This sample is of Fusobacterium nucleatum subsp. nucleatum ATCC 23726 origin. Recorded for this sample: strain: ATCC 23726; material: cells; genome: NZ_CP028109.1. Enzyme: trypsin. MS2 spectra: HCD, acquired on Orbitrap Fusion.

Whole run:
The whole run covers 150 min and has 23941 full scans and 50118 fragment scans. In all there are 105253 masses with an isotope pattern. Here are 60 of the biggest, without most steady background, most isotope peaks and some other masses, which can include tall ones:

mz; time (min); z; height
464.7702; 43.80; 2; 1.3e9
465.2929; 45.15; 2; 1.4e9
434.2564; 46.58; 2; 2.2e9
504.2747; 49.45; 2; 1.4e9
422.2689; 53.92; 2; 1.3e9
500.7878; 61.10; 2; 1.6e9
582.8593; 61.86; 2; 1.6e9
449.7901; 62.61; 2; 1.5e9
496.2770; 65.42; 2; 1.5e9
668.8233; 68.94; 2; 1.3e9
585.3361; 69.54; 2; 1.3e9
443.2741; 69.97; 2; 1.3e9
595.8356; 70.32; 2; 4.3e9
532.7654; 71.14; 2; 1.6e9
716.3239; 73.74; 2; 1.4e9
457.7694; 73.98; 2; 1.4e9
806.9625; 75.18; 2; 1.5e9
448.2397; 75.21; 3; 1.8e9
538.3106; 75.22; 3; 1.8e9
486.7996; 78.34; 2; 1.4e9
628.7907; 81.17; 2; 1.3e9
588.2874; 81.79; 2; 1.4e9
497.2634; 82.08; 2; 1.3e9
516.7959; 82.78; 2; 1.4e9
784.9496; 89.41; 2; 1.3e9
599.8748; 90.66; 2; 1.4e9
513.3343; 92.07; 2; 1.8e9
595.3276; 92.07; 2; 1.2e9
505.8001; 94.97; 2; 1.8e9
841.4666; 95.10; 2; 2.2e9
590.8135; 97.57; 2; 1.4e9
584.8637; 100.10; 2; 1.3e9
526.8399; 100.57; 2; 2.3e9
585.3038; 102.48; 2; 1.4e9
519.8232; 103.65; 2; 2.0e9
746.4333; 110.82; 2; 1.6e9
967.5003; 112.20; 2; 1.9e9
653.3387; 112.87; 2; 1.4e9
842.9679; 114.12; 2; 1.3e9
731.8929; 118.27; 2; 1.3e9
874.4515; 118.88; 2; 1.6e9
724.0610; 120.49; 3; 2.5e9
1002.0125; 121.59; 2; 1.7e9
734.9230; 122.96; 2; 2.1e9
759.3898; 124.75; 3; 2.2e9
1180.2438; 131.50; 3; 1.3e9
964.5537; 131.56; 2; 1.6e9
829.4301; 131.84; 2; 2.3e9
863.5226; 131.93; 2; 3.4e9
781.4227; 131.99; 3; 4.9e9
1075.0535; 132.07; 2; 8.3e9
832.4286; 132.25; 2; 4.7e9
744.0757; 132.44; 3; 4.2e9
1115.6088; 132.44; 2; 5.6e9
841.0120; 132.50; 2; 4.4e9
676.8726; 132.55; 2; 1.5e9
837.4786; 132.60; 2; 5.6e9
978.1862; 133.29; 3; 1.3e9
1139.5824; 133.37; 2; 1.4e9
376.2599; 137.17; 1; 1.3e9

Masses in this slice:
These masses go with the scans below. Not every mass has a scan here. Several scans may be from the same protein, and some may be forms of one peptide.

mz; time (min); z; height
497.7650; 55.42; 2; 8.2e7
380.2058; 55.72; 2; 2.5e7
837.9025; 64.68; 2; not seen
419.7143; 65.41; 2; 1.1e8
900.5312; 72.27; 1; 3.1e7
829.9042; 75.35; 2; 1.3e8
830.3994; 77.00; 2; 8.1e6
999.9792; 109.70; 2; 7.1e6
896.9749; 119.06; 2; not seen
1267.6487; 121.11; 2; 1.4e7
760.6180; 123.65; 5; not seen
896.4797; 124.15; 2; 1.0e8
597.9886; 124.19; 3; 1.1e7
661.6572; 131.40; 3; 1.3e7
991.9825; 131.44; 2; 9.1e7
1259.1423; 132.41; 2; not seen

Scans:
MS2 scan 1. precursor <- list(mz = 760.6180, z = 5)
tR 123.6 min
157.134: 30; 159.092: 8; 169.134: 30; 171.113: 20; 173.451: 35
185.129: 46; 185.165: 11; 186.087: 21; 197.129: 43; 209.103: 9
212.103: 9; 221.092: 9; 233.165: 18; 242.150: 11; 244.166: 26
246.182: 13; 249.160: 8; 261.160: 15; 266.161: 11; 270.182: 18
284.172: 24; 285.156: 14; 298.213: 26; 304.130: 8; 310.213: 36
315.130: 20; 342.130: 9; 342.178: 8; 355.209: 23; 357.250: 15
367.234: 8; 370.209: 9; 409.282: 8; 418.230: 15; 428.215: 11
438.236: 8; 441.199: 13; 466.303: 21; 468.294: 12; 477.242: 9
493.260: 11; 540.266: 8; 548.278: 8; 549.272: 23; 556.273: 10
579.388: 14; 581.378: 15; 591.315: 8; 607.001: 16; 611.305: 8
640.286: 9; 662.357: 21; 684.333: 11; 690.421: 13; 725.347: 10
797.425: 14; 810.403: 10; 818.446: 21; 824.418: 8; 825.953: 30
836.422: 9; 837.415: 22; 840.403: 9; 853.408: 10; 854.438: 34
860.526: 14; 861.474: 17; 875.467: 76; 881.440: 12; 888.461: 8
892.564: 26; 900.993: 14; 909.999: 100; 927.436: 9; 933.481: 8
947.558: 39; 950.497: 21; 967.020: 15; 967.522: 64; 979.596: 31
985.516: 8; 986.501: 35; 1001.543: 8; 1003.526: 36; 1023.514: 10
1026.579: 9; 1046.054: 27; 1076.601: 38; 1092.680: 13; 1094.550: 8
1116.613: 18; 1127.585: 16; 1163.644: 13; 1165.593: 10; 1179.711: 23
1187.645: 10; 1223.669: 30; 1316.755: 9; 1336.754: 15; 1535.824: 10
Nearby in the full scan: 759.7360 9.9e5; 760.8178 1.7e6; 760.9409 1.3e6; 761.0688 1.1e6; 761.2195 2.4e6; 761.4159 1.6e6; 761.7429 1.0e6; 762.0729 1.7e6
Call: NAELQQLGIPVIVGIYGTNPAGGGYHSISPTILIAHK (99%)
Source protein: Glutaconyl-CoA decarboxylase subunit alpha (gcdA, D5RC23)
Explained peaks: 186.087 is b(2); 266.161 is y(2)-H2O; 270.182 is int. IVG; 284.172 is y(2); 298.213 is int. LIA; 310.213 is int. IPV; 315.130 is b(3); 355.209 is y(3); 367.234 is int. GIPV; 370.209 is int. LQQ; 409.282 is int. PVIV; 428.215 is b(4); 466.303 is int. PVIVG; 468.294 is y(4); 556.273 is b(5); 579.388 is int. PVIVGI; 581.378 is y(5); 607.001 is y(18)+++; 684.333 is b(6); 825.953 is y(16)++; 836.422 is b(8)-H2O; 837.415 is b(8)-NH3; 854.438 is b(8); 861.474 is y(17)++; 892.564 is y(8); 900.993 is y(18)-H2O++; 909.999 is y(18)++; 950.497 is b(9)-NH3; 967.020 is y(19)++; 967.522 is b(9); 979.596 is y(9); 1046.054 is y(21)++; 1092.680 is y(10); 1127.585 is y(22)++; 1163.644 is b(11); 1179.711 is y(11)

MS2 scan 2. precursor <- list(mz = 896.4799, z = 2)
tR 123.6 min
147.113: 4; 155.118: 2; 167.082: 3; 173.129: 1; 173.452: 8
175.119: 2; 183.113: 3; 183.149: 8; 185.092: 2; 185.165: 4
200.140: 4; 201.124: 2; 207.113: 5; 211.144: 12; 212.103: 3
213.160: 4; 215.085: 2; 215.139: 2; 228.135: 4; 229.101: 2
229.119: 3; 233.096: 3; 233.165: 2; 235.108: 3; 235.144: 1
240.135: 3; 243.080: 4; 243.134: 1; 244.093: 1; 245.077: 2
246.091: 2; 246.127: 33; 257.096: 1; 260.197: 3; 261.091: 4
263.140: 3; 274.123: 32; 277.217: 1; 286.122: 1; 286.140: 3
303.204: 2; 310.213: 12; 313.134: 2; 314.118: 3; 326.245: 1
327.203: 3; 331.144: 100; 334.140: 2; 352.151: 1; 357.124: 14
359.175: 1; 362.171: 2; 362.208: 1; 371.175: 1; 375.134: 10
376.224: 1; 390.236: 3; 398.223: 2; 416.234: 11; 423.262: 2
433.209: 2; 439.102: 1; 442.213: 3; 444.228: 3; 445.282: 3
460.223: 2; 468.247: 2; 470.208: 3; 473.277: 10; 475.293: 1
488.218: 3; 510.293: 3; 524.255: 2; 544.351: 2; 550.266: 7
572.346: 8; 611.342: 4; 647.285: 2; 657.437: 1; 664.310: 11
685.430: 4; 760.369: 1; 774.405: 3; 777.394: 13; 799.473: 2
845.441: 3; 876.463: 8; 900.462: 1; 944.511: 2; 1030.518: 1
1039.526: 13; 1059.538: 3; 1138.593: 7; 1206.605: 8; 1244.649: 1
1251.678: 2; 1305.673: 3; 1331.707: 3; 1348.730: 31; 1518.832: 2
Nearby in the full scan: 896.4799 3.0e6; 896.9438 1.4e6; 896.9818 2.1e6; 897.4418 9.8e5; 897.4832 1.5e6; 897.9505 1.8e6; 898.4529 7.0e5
Call: C(+57.02)LGIPLVYVLNC(+57.02)SGVK (99%)
Source protein: Glutaconyl-CoA decarboxylase subunit alpha (gcdA, D5RC23)
Explained peaks: 147.113 is y(1); 183.149 is int. IP-CO; 185.165 is int. LV-CO; 200.140 is int. LN-CO; 211.144 is int. IP; 213.160 is int. LV; 228.135 is int. LN; 235.144 is int. VY-CO; 246.127 is a(2); 263.140 is int. VY; 274.123 is b(2); 303.204 is y(3); 310.213 is int. PLV; 313.134 is b(3)-H2O; 327.203 is int. VLN; 331.144 is b(3); 362.208 is int. VYV; 376.224 is int. LVY; 390.236 is y(4); 416.234 is a(4); 444.228 is b(4); 473.277 is int. PLVY; 475.293 is int. LVYV; 550.266 is y(5); 572.346 is int. PLVYV; 647.285 is y(6)-NH3; 664.310 is y(6); 685.430 is int. PLVYVL; 760.369 is y(7)-NH3; 777.394 is y(7); 876.463 is y(8); 1039.526 is y(9); 1138.593 is y(10); 1251.678 is y(11); 1331.707 is y(12)-NH3; 1348.730 is y(12); 1518.832 is y(14)

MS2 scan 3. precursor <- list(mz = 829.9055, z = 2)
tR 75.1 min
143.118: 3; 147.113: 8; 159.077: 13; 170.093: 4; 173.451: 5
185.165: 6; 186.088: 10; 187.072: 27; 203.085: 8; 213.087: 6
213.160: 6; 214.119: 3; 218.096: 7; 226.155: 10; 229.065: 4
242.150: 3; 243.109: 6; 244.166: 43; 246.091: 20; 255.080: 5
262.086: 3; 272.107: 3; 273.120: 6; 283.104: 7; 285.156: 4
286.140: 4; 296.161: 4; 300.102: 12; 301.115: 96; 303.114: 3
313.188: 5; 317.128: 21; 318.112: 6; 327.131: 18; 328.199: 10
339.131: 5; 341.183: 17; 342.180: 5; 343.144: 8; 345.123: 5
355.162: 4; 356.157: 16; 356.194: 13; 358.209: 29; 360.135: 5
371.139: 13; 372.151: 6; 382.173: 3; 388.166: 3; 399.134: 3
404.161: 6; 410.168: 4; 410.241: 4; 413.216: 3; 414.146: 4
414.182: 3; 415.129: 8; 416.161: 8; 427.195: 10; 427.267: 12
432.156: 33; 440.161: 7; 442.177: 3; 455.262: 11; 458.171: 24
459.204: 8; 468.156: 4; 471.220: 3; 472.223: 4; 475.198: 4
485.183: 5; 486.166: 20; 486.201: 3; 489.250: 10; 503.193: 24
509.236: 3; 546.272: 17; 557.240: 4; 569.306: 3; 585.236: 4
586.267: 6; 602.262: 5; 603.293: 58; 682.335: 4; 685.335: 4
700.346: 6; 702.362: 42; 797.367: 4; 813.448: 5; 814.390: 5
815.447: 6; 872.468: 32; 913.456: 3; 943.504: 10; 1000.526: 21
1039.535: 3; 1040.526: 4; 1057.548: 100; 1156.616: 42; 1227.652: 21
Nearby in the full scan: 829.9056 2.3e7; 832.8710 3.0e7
Call: DANMAVGGAGIVGGMNPK (99%)
Source protein: Glutaconyl-CoA decarboxylase subunit alpha (gcdA, D5RC23)
Explained peaks: 147.113 is y(1); 159.077 is a(2); 185.165 is int. IV-CO; 186.088 is int. AN; 187.072 is b(2); 203.085 is int. MA; 213.160 is int. IV; 214.119 is int. VGG; 218.096 is int. NM-CO; 226.155 is y(2)-H2O; 242.150 is int. AGI; 243.109 is int. GGAG; 244.166 is y(2); 246.091 is int. NM; 273.120 is a(3); 283.104 is b(3)-H2O; 285.156 is int. AVGG; 301.115 is b(3); 303.114 is int. GMN; 317.128 is int. ANM; 341.183 is y(3)-NH3; 343.144 is int. MNP; 358.209 is y(3); 360.135 is int. GGMN; 388.166 is int. ANMA; 404.161 is a(4); 414.146 is b(4)-H2O; 415.129 is b(4)-NH3; 432.156 is b(4); 472.223 is y(4)-NH3; 475.198 is a(5); 485.183 is b(5)-H2O; 486.166 is b(5)-NH3; 489.250 is y(4); 503.193 is b(5); 546.272 is y(5); 585.236 is b(6)-NH3; 586.267 is y(6)-NH3; 602.262 is b(6); 603.293 is y(6); 685.335 is y(7)-NH3; 702.362 is y(7); 815.447 is y(8); 872.468 is y(9); 943.504 is y(10); 1000.526 is y(11); 1040.526 is y(12)-NH3; 1057.548 is y(12); 1156.616 is y(13); 1227.652 is y(14)

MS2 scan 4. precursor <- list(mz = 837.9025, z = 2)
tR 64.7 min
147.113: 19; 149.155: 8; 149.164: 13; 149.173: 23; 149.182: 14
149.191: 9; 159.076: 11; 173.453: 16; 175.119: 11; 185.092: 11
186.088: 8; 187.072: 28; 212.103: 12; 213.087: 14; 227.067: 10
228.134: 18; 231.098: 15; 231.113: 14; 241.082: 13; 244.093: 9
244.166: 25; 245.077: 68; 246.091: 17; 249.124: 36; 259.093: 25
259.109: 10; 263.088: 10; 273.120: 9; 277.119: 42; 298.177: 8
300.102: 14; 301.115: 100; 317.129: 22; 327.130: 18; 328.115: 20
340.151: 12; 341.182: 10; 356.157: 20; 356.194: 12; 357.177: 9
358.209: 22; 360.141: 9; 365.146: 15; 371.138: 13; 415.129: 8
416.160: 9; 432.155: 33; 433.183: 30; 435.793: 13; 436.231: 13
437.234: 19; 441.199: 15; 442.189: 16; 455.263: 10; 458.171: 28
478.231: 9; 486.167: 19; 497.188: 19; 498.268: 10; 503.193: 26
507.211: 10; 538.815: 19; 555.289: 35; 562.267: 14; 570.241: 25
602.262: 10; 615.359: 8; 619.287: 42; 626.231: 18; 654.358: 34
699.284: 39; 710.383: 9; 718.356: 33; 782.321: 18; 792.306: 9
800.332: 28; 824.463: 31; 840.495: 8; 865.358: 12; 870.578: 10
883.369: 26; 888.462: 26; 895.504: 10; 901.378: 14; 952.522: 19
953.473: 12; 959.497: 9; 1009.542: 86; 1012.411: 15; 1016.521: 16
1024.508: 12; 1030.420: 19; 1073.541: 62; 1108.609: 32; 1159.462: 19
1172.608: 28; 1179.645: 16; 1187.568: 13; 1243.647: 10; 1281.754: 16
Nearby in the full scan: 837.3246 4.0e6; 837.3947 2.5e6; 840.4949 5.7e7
Against scan 3, the neutral mass is about 15.99 Da heavier. The peaks in common include scan 3's b(2), b(3), b(4), b(5), b(6), y(1), y(2) and y(3). Shifted by that mass: that scan's y(5) to 562.267, y(6) to 619.287, y(7) to 718.356, y(9) to 888.462, y(10) to 959.497.
Call: DANMAVGGAGIVGGM(+15.99)NPK (99%)
Source protein: Glutaconyl-CoA decarboxylase subunit alpha (gcdA, D5RC23)
Explained peaks: 147.113 is y(1); 159.076 is a(2); 186.088 is int. GGA; 187.072 is b(2); 228.134 is int. AVG; 244.166 is y(2); 273.120 is a(3); 301.115 is b(3); 317.129 is int. ANM; 341.182 is y(3)-NH3; 358.209 is y(3); 415.129 is b(4)-NH3; 416.160 is int. GM(+15.99)NP; 432.155 is b(4); 486.167 is b(5)-NH3; 498.268 is y(5)-CH4SO; 503.193 is b(5); 555.289 is y(6)-CH4SO; 562.267 is y(5); 602.262 is b(6); 619.287 is y(6); 654.358 is y(7)-CH4SO; 699.284 is b(8)-NH3; 718.356 is y(7); 824.463 is y(9)-CH4SO; 888.462 is y(9); 895.504 is y(10)-CH4SO; 952.522 is y(11)-CH4SO; 959.497 is y(10); 1009.542 is y(12)-CH4SO; 1016.521 is y(11); 1073.541 is y(12); 1108.609 is y(13)-CH4SO; 1172.608 is y(13); 1179.645 is y(14)-CH4SO; 1243.647 is y(14)

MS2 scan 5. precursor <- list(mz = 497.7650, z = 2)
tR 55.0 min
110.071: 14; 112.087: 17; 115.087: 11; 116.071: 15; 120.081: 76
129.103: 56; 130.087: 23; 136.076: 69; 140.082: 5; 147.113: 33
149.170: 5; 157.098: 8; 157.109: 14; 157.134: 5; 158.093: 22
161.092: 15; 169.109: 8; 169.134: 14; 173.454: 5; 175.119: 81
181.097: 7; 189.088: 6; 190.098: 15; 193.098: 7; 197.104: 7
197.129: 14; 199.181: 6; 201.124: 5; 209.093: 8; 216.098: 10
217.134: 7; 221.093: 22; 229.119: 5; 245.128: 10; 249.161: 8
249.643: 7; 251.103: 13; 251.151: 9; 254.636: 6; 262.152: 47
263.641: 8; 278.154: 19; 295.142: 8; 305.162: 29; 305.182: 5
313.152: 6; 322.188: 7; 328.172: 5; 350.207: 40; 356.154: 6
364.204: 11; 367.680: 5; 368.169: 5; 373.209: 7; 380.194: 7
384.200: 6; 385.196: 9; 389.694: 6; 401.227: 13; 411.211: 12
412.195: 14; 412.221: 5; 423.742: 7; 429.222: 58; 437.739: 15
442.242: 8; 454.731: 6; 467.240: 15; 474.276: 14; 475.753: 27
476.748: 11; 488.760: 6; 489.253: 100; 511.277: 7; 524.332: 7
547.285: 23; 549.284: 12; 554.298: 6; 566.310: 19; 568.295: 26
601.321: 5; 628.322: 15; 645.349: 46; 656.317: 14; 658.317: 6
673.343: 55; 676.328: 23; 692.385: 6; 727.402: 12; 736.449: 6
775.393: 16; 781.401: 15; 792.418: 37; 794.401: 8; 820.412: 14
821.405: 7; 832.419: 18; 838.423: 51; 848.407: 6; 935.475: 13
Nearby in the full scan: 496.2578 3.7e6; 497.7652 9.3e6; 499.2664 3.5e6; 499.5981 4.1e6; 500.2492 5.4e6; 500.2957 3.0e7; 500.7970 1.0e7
Call: RGGGTPFFR (99%)
Source protein: Glutaconyl-CoA decarboxylase subunit alpha (gcdA, D5RC23)
Explained peaks: 112.087 is imm. R-NH3; 120.081 is imm. F; 157.109 is y(1)-H2O; 158.093 is y(1)-NH3; 175.119 is y(1); 197.104 is b(2)-NH3; 216.098 is int. GGT; 254.636 is b(6)-H2O++; 263.641 is b(6)++; 305.162 is y(2)-NH3; 313.152 is int. GGTP; 322.188 is y(2); 328.172 is b(4); 401.227 is a(5); 411.211 is b(5)-H2O; 412.195 is b(5)-NH3; 429.222 is b(5); 488.760 is parent-H2O++; 489.253 is parent-NH3++; 549.284 is y(4)-NH3; 566.310 is y(4); 645.349 is a(7); 656.317 is b(7)-NH3; 673.343 is b(7); 781.401 is y(7); 792.418 is a(8); 820.412 is b(8); 838.423 is y(8)

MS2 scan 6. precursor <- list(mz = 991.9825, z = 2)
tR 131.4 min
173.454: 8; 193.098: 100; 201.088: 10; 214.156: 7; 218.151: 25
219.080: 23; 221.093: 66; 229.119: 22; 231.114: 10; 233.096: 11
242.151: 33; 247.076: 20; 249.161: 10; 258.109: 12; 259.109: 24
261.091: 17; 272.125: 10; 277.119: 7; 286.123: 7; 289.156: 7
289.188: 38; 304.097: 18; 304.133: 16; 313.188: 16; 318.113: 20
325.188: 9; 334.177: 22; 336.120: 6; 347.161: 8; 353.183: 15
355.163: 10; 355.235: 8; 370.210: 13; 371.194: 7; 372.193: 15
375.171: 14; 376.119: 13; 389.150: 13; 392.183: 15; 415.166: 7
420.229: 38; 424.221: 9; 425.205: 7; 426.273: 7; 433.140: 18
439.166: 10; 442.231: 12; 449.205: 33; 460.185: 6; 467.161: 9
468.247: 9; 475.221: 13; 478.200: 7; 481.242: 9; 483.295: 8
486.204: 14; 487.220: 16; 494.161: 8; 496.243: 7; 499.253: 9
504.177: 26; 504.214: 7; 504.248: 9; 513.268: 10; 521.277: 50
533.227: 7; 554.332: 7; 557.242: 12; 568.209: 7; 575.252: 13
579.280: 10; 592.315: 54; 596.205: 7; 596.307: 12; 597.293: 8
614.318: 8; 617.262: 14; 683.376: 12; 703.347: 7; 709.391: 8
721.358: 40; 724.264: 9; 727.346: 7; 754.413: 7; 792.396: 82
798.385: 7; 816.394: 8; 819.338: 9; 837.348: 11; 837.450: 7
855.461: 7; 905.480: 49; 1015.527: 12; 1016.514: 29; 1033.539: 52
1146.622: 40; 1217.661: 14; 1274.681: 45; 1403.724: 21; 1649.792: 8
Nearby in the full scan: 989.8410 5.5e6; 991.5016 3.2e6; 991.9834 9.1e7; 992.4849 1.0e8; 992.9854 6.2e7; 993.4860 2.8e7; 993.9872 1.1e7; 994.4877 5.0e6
Call: GYIDMEGAIQIAEATMAAK (99%)
Source protein: Glutaconyl-CoA decarboxylase subunit alpha (gcdA, D5RC23)
Explained peaks: 193.098 is a(2); 201.088 is int. AE; 214.156 is int. IQ-CO; 218.151 is y(2); 219.080 is int. DM-CO; 221.093 is b(2); 229.119 is int. ID; 233.096 is int. TM; 242.151 is int. IQ; 247.076 is int. DM; 258.109 is int. EGA; 261.091 is int. ME; 272.125 is int. AEA; 286.123 is int. ATM-H2O; 289.188 is y(3); 304.133 is int. ATM; 313.188 is int. AIQ; 318.113 is int. MEG; 334.177 is b(3); 355.235 is int. IQI; 370.210 is int. GAIQ; 371.194 is int. EGAI; 375.171 is int. ATMA; 376.119 is int. DME; 389.150 is int. MEGA; 392.183 is int. YID; 420.229 is y(4); 426.273 is int. AIQI; 433.140 is int. DMEG; 442.231 is int. QIAE; 449.205 is b(4); 504.248 is y(5)-NH3; 521.277 is y(5); 592.315 is y(6); 703.347 is y(7)-H2O; 721.358 is y(7); 792.396 is y(8); 816.394 is y(16)-H2O++; 819.338 is b(8)-H2O; 837.348 is b(8); 905.480 is y(9); 1015.527 is y(10)-H2O; 1016.514 is y(10)-NH3; 1033.539 is y(10); 1146.622 is y(11); 1217.661 is y(12); 1274.681 is y(13); 1403.724 is y(14); 1649.792 is y(16)

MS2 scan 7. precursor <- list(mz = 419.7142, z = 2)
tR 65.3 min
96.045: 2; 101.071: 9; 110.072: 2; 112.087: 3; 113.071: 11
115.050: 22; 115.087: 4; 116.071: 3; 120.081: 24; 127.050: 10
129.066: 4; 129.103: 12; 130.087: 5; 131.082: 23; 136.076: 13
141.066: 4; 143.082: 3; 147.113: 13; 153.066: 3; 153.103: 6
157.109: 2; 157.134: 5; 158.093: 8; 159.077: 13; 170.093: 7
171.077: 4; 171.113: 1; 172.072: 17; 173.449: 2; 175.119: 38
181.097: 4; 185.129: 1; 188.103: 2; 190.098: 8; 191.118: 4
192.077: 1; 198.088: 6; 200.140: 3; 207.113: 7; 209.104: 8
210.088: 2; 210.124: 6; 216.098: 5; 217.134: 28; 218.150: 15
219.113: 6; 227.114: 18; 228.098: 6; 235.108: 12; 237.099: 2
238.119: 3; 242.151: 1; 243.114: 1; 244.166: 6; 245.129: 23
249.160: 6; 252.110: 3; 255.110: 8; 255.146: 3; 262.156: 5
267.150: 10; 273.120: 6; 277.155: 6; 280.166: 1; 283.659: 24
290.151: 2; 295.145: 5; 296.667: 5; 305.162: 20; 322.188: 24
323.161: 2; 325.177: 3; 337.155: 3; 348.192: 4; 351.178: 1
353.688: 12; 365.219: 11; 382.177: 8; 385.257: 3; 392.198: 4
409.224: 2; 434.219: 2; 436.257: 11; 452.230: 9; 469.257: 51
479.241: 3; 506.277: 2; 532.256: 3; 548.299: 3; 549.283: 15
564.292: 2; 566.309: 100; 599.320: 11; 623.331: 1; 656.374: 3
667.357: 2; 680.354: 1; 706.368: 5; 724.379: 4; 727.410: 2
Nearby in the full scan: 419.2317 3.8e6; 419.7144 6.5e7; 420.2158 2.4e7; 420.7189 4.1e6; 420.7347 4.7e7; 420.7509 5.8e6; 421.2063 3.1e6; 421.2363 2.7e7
Relative to scan 5, this peptide measures about 156.10 Da lighter. Recurring here: that scan's y(1), y(2) and y(4). Shifted by that mass: scan 5's b(4) to 172.072 (b(3) here), b(5) to 273.120 (b(4) here).
Call: GGGTPFFR (99%)
Source protein: Glutaconyl-CoA decarboxylase subunit alpha (gcdA, D5RC23)
Explained peaks: 112.087 is imm. R-NH3; 115.050 is b(2); 120.081 is imm. F; 131.082 is int. GT-CO; 141.066 is int. GT-H2O; 157.109 is y(1)-H2O; 158.093 is y(1)-NH3; 159.077 is int. GT; 172.072 is b(3); 175.119 is y(1); 198.088 is int. GGT-H2O; 216.098 is int. GGT; 217.134 is int. PF-CO; 245.129 is int. PF; 255.110 is b(4)-H2O; 267.150 is int. FF-CO; 273.120 is b(4); 283.659 is y(4)++; 295.145 is int. FF; 305.162 is y(2)-NH3; 322.188 is y(2); 325.177 is y(5)-H2O++; 353.688 is y(6)-H2O++; 392.198 is int. PFF; 452.230 is y(3)-NH3; 469.257 is y(3); 548.299 is y(4)-H2O; 549.283 is y(4)-NH3; 566.309 is y(4); 667.357 is y(5); 706.368 is y(6)-H2O; 724.379 is y(6)

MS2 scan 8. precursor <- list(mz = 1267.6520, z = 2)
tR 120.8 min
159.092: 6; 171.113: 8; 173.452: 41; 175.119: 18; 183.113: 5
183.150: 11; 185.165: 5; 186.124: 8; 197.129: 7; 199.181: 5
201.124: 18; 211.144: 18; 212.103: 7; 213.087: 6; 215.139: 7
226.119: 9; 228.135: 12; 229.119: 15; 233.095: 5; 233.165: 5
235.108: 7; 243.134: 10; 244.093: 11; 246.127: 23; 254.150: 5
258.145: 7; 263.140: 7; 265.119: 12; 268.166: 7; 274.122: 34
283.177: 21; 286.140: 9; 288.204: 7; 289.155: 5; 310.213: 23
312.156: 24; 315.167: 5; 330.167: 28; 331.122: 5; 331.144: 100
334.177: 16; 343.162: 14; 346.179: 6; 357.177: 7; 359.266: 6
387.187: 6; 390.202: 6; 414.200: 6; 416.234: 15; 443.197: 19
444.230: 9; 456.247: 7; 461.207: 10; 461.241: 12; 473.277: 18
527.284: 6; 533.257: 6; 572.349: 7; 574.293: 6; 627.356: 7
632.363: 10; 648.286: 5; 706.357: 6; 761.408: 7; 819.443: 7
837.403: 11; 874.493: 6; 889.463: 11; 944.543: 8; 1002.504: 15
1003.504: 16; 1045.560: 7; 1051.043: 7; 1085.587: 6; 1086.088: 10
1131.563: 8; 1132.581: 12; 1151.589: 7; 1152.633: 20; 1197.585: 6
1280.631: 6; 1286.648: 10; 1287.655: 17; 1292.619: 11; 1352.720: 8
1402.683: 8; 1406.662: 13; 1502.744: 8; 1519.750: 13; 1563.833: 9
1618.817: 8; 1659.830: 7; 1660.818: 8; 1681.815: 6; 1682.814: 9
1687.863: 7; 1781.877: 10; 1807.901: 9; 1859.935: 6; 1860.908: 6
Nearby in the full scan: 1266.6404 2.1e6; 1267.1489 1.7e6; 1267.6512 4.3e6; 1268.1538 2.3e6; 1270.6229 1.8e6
Compared with scan 2, this peptide measures about 742.34 Da heavier. Shared peaks include that scan's b(2), b(3) and b(4). Shifted by that mass: scan 2's y(1) to 889.463 (y(7) here), y(3) to 1045.560 (y(9) here), y(4) to 1132.581 (y(10) here), y(5) to 1292.619 (y(11) here), y(6) to 1406.662 (y(12) here).
Call: C(+57.02)LGIPLVYVLNC(+57.02)SGVKLDEQEK (99%)
Source protein: Glutaconyl-CoA decarboxylase subunit alpha (gcdA, D5RC23)
Explained peaks: 246.127 is a(2); 258.145 is y(2)-H2O; 268.166 is int. GIP; 274.122 is b(2); 310.213 is int. PLV; 331.144 is b(3); 387.187 is y(3)-NH3; 416.234 is a(4); 444.230 is b(4); 473.277 is int. PLVY; 533.257 is y(4); 572.349 is int. PLVYV; 648.286 is y(5); 889.463 is y(7); 1045.560 is y(9); 1132.581 is y(10); 1292.619 is y(11); 1406.662 is y(12); 1519.750 is y(13); 1618.817 is y(14); 1781.877 is y(15)

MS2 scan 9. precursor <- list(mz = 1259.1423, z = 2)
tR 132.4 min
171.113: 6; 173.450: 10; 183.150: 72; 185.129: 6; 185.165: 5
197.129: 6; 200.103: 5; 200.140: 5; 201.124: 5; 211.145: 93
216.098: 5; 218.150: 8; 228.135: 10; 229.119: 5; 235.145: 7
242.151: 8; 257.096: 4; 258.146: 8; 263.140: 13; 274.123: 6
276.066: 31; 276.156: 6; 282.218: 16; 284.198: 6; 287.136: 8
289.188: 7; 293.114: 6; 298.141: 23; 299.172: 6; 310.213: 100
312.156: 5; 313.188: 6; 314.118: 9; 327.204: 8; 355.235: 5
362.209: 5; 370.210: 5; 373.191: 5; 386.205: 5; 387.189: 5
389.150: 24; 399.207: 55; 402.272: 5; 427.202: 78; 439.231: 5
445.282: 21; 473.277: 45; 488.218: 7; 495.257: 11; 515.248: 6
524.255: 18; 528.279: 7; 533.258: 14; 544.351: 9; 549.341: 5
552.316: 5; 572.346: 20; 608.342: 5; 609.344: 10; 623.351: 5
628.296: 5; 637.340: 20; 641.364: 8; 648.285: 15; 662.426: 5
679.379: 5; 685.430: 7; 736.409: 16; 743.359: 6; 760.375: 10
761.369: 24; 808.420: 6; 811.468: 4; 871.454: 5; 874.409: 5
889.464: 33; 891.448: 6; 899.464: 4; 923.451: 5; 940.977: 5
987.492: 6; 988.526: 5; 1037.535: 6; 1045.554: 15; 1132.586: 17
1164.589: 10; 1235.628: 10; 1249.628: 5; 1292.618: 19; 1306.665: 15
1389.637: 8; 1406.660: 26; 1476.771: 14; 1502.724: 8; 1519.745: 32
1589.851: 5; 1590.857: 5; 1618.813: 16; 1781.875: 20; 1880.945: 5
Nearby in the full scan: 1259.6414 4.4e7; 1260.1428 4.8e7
Relative to scan 8, this peptide measures about 17.02 Da lighter. Shared peaks include that scan's y(7), y(9), y(10), y(11), y(12), y(13), y(14) and y(15). Moved by the same mass: that scan's b(2) to 257.096, b(3) to 314.118, b(4) to 427.202.
Call: C(+39.99)LGIPLVYVLNC(+57.02)SGVKLDEQEK (75%)
Source protein: Glutaconyl-CoA decarboxylase subunit alpha (gcdA, D5RC23), if the peptide is right
Explained peaks: 257.096 is b(2); 258.146 is y(2)-H2O; 276.156 is y(2); 284.198 is int. LGI; 310.213 is int. PLV; 314.118 is b(3); 327.204 is int. VLN; 362.209 is int. VYV; 386.205 is y(3)-H2O; 387.189 is y(3)-NH3; 399.207 is a(4); 427.202 is b(4); 473.277 is int. PLVY; 515.248 is y(4)-H2O; 524.255 is b(5); 533.258 is y(4); 572.346 is int. PLVYV; 609.344 is a(6); 637.340 is b(6); 648.285 is y(5); 685.430 is int. PLVYVL; 736.409 is b(7); 743.359 is y(6)-H2O; 760.375 is y(13)++; 761.369 is y(6); 871.454 is y(7)-H2O; 889.464 is y(7); 891.448 is y(15)++; 899.464 is b(8); 940.977 is y(16)++; 988.526 is y(8); 1037.535 is y(18)-NH3++; 1045.554 is y(9); 1132.586 is y(10); 1292.618 is y(11); 1389.637 is y(12)-NH3; 1406.660 is y(12); 1502.724 is y(13)-NH3; 1519.745 is y(13); 1618.813 is y(14); 1781.875 is y(15); 1880.945 is y(16)

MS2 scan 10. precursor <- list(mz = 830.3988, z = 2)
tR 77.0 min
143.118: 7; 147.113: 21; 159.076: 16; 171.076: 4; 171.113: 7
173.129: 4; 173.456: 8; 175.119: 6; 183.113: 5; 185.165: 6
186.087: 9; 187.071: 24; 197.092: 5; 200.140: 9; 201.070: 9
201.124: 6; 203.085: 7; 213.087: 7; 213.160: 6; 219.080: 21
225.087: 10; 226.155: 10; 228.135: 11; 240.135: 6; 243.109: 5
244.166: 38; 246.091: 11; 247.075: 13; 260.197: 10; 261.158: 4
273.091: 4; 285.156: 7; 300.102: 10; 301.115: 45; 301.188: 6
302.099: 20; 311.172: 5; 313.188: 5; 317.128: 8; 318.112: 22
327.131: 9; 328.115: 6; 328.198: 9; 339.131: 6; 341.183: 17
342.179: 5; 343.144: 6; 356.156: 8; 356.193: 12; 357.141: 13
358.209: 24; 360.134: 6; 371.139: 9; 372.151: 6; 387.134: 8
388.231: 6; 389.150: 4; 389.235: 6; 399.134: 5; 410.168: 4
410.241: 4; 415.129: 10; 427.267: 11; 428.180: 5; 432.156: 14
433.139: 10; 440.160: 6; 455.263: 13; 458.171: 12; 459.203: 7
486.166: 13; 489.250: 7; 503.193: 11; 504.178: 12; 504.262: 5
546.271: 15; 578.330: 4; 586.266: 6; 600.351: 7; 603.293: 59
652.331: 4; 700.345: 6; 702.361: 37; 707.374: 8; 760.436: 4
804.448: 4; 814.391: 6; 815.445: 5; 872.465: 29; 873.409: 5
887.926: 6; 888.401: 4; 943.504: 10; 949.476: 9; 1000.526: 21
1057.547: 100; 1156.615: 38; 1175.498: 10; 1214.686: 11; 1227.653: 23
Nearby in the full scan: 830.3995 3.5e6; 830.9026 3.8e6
Relative to scan 3, this peptide measures about 0.99 Da heavier. Recurring here: scan 3's y(7), y(8), y(9), y(10), y(11), y(12), y(13) and y(14). Shifted by that mass: that scan's b(3) to 302.099, b(4) to 433.139, b(5) to 504.178.
Call: DAN(+0.98)MAVGGAGIVGGMNPK (55%); else DANMAVGGAGIVGGMNPK picked at isotope +1 (45%)
The extra dalton could be deamidation or an isotope peak.
Source protein: Glutaconyl-CoA decarboxylase subunit alpha (gcdA, D5RC23)
Explained peaks, assuming the first: 143.118 is int. AV-CO; 147.113 is y(1); 159.076 is a(2); 171.113 is int. AV; 185.165 is int. IV-CO; 186.087 is int. GGA; 187.071 is b(2); 203.085 is int. MA; 213.160 is int. IV; 219.080 is int. N(+0.98)M-CO; 226.155 is y(2)-H2O; 228.135 is int. AVG; 243.109 is int. GGAG; 244.166 is y(2); 246.091 is int. MN; 247.075 is int. N(+0.98)M; 285.156 is int. AVGG; 302.099 is b(3); 318.112 is int. AN(+0.98)M; 341.183 is y(3)-NH3; 343.144 is int. MNP; 358.209 is y(3); 360.134 is int. GGMN; 389.150 is int. AN(+0.98)MA; 415.129 is b(4)-H2O; 433.139 is b(4); 486.166 is b(5)-H2O; 489.250 is y(4); 504.178 is b(5); 546.271 is y(5); 586.266 is y(6)-NH3; 603.293 is y(6); 702.361 is y(7); 815.445 is y(8); 872.465 is y(9); 943.504 is y(10); 1000.526 is y(11); 1057.547 is y(12); 1156.615 is y(13); 1227.653 is y(14)

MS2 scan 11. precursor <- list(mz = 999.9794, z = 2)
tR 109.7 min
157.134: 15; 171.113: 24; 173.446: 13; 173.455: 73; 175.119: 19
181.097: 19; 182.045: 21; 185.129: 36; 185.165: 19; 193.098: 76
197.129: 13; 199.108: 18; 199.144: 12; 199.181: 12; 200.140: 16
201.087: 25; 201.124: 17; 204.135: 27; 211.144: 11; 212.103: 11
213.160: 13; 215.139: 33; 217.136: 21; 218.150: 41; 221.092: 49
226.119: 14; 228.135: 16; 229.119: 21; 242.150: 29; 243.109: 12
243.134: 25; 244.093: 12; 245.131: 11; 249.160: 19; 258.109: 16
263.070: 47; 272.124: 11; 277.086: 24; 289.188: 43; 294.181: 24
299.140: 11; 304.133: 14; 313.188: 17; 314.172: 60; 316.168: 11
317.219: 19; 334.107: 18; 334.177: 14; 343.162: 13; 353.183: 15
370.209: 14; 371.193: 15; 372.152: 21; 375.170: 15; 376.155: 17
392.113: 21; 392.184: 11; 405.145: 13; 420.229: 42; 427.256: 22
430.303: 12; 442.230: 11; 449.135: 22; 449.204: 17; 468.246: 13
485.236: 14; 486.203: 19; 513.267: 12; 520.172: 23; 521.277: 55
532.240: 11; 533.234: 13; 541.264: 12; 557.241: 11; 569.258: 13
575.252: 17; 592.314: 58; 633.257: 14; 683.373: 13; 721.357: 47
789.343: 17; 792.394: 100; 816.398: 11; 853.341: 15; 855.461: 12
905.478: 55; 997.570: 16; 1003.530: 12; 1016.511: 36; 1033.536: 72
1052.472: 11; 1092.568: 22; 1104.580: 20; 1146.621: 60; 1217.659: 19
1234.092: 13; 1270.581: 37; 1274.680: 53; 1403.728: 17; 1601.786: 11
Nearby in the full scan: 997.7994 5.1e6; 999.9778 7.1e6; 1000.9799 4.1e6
Relative to scan 6, the neutral mass is about 15.99 Da heavier. Shared peaks include scan 6's y(7), y(8), y(9), y(10), y(11), y(12), y(13) and y(14). Shifted by that mass: that scan's b(8) to 853.341.
Call: GYIDM(+15.99)EGAIQIAEATMAAK (99%)
Source protein: Glutaconyl-CoA decarboxylase subunit alpha (gcdA, D5RC23)
Explained peaks: 193.098 is a(2); 200.140 is y(2)-H2O; 201.124 is y(2)-NH3; 218.150 is y(2); 221.092 is b(2); 242.150 is int. GAI; 258.109 is int. EGA; 272.124 is int. AEA; 289.188 is y(3); 304.133 is int. ATM; 313.188 is int. AIQ; 314.172 is int. IAE; 316.168 is b(3)-H2O; 334.107 is int. M(+15.99)EG; 334.177 is b(3); 370.209 is int. GAIQ; 371.193 is int. EGAI; 375.170 is int. ATMA; 376.155 is int. IDM(+15.99); 392.113 is int. DM(+15.99)E; 392.184 is int. YID; 405.145 is int. M(+15.99)EGA; 420.229 is y(4); 442.230 is int. QIAE; 449.135 is int. DM(+15.99)EG; 449.204 is b(4); 521.277 is y(5); 532.240 is b(5)-CH4SO; 592.314 is y(6); 721.357 is y(7); 789.343 is b(8)-CH4SO; 792.394 is y(8); 853.341 is b(8); 905.478 is y(9); 1016.511 is y(10)-NH3; 1033.536 is y(10); 1146.621 is y(11); 1217.659 is y(12); 1274.680 is y(13); 1403.728 is y(14); 1601.786 is y(16)-CH4SO
Looks chimeric with: EIPTINDITDEDTLLIGK (2+), giving 204.135 is y(2); 243.134 is b(2); 317.219 is y(3); 430.303 is y(4); 1003.530 is y(9); 1104.580 is y(10)

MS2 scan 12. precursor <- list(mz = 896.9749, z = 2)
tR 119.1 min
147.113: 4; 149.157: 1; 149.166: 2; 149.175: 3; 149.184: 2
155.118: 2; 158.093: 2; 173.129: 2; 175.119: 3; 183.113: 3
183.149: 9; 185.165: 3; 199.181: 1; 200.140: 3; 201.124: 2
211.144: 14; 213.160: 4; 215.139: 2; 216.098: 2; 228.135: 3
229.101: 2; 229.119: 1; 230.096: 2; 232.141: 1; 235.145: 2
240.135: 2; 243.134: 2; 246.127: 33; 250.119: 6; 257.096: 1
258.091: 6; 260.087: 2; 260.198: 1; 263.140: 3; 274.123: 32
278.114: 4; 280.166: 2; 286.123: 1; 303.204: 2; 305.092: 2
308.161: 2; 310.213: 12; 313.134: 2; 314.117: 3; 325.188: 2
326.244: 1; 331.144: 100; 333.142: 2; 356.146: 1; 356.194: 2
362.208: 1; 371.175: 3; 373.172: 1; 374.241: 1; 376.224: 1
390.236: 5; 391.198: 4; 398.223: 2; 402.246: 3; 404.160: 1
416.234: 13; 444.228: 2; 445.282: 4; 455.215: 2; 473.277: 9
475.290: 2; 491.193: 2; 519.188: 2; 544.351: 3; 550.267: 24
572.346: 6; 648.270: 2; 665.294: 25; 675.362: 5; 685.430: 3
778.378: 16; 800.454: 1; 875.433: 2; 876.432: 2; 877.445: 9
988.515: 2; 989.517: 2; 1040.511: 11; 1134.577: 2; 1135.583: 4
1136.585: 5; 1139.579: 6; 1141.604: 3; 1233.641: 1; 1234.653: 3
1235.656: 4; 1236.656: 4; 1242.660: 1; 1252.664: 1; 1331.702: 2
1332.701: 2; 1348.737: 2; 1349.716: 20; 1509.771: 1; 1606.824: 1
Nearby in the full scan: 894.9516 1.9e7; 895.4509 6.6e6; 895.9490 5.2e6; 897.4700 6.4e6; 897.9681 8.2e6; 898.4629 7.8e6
Against scan 2, this peptide measures about 0.99 Da heavier. Recurring here: that scan's b(2), b(3), b(4), y(1), y(3), y(4) and y(5). Moved by the same mass: scan 2's y(6) to 665.294, y(7) to 778.378, y(8) to 877.445, y(9) to 1040.511, y(10) to 1139.579.
Call: C(+57.02)LGIPLVYVLN(+0.98)C(+57.02)SGVK (99%)
Source protein: Glutaconyl-CoA decarboxylase subunit alpha (gcdA, D5RC23)
Explained peaks: 147.113 is y(1); 183.149 is int. IP-CO; 185.165 is int. LV-CO; 201.124 is int. LN(+0.98)-CO; 211.144 is int. IP; 213.160 is int. LV; 229.119 is int. LN(+0.98); 235.145 is int. VY-CO; 246.127 is a(2); 263.140 is int. VY; 274.123 is b(2); 303.204 is y(3); 305.092 is int. C(+57.02)SG; 310.213 is int. PLV; 313.134 is b(3)-H2O; 331.144 is b(3); 362.208 is int. VYV; 376.224 is int. LVY; 390.236 is y(4); 404.160 is int. C(+57.02)SGV; 416.234 is a(4); 444.228 is b(4); 473.277 is int. PLVY; 475.290 is int. LVYV; 550.267 is y(5); 572.346 is int. PLVYV; 648.270 is y(6)-NH3; 665.294 is y(6); 675.362 is y(12)++; 685.430 is int. PLVYVL; 778.378 is y(7); 877.445 is y(8); 1040.511 is y(9); 1139.579 is y(10); 1234.653 is y(11)-H2O; 1252.664 is y(11); 1331.702 is y(12)-H2O; 1332.701 is y(12)-NH3; 1349.716 is y(12)

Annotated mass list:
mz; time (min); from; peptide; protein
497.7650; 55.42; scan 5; RGGGTPFFR; gcdA
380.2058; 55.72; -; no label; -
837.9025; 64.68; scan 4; DANMAVGGAGIVGGM(+15.99)NPK; gcdA
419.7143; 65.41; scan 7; GGGTPFFR; gcdA
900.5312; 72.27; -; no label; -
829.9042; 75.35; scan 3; DANMAVGGAGIVGGMNPK; gcdA
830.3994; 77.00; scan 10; DAN(+0.98)MAVGGAGIVGGMNPK (uncertain); gcdA
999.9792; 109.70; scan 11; GYIDM(+15.99)EGAIQIAEATMAAK; gcdA
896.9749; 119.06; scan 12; C(+57.02)LGIPLVYVLN(+0.98)C(+57.02)SGVK; gcdA
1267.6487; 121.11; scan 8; C(+57.02)LGIPLVYVLNC(+57.02)SGVKLDEQEK; gcdA
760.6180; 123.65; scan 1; NAELQQLGIPVIVGIYGTNPAGGGYHSISPTILIAHK; gcdA
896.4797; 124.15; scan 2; C(+57.02)LGIPLVYVLNC(+57.02)SGVK; gcdA
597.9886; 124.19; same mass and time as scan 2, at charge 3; C(+57.02)LGIPLVYVLNC(+57.02)SGVK; gcdA
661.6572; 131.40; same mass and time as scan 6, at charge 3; GYIDMEGAIQIAEATMAAK; gcdA
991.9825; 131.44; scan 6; GYIDMEGAIQIAEATMAAK; gcdA
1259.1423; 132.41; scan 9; C(+39.99)LGIPLVYVLNC(+57.02)SGVKLDEQEK (uncertain); gcdA, if the peptide is right

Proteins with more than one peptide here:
- Scans 1, 2, 3, 4, 5, 6, 7, 8, 10, 11 and 12: 7 peptides of Glutaconyl-CoA decarboxylase subunit alpha (gcdA, D5RC23). These scans cover residues 136-157 and 163-245 of its 584 residues. Scan 9 may belong here too.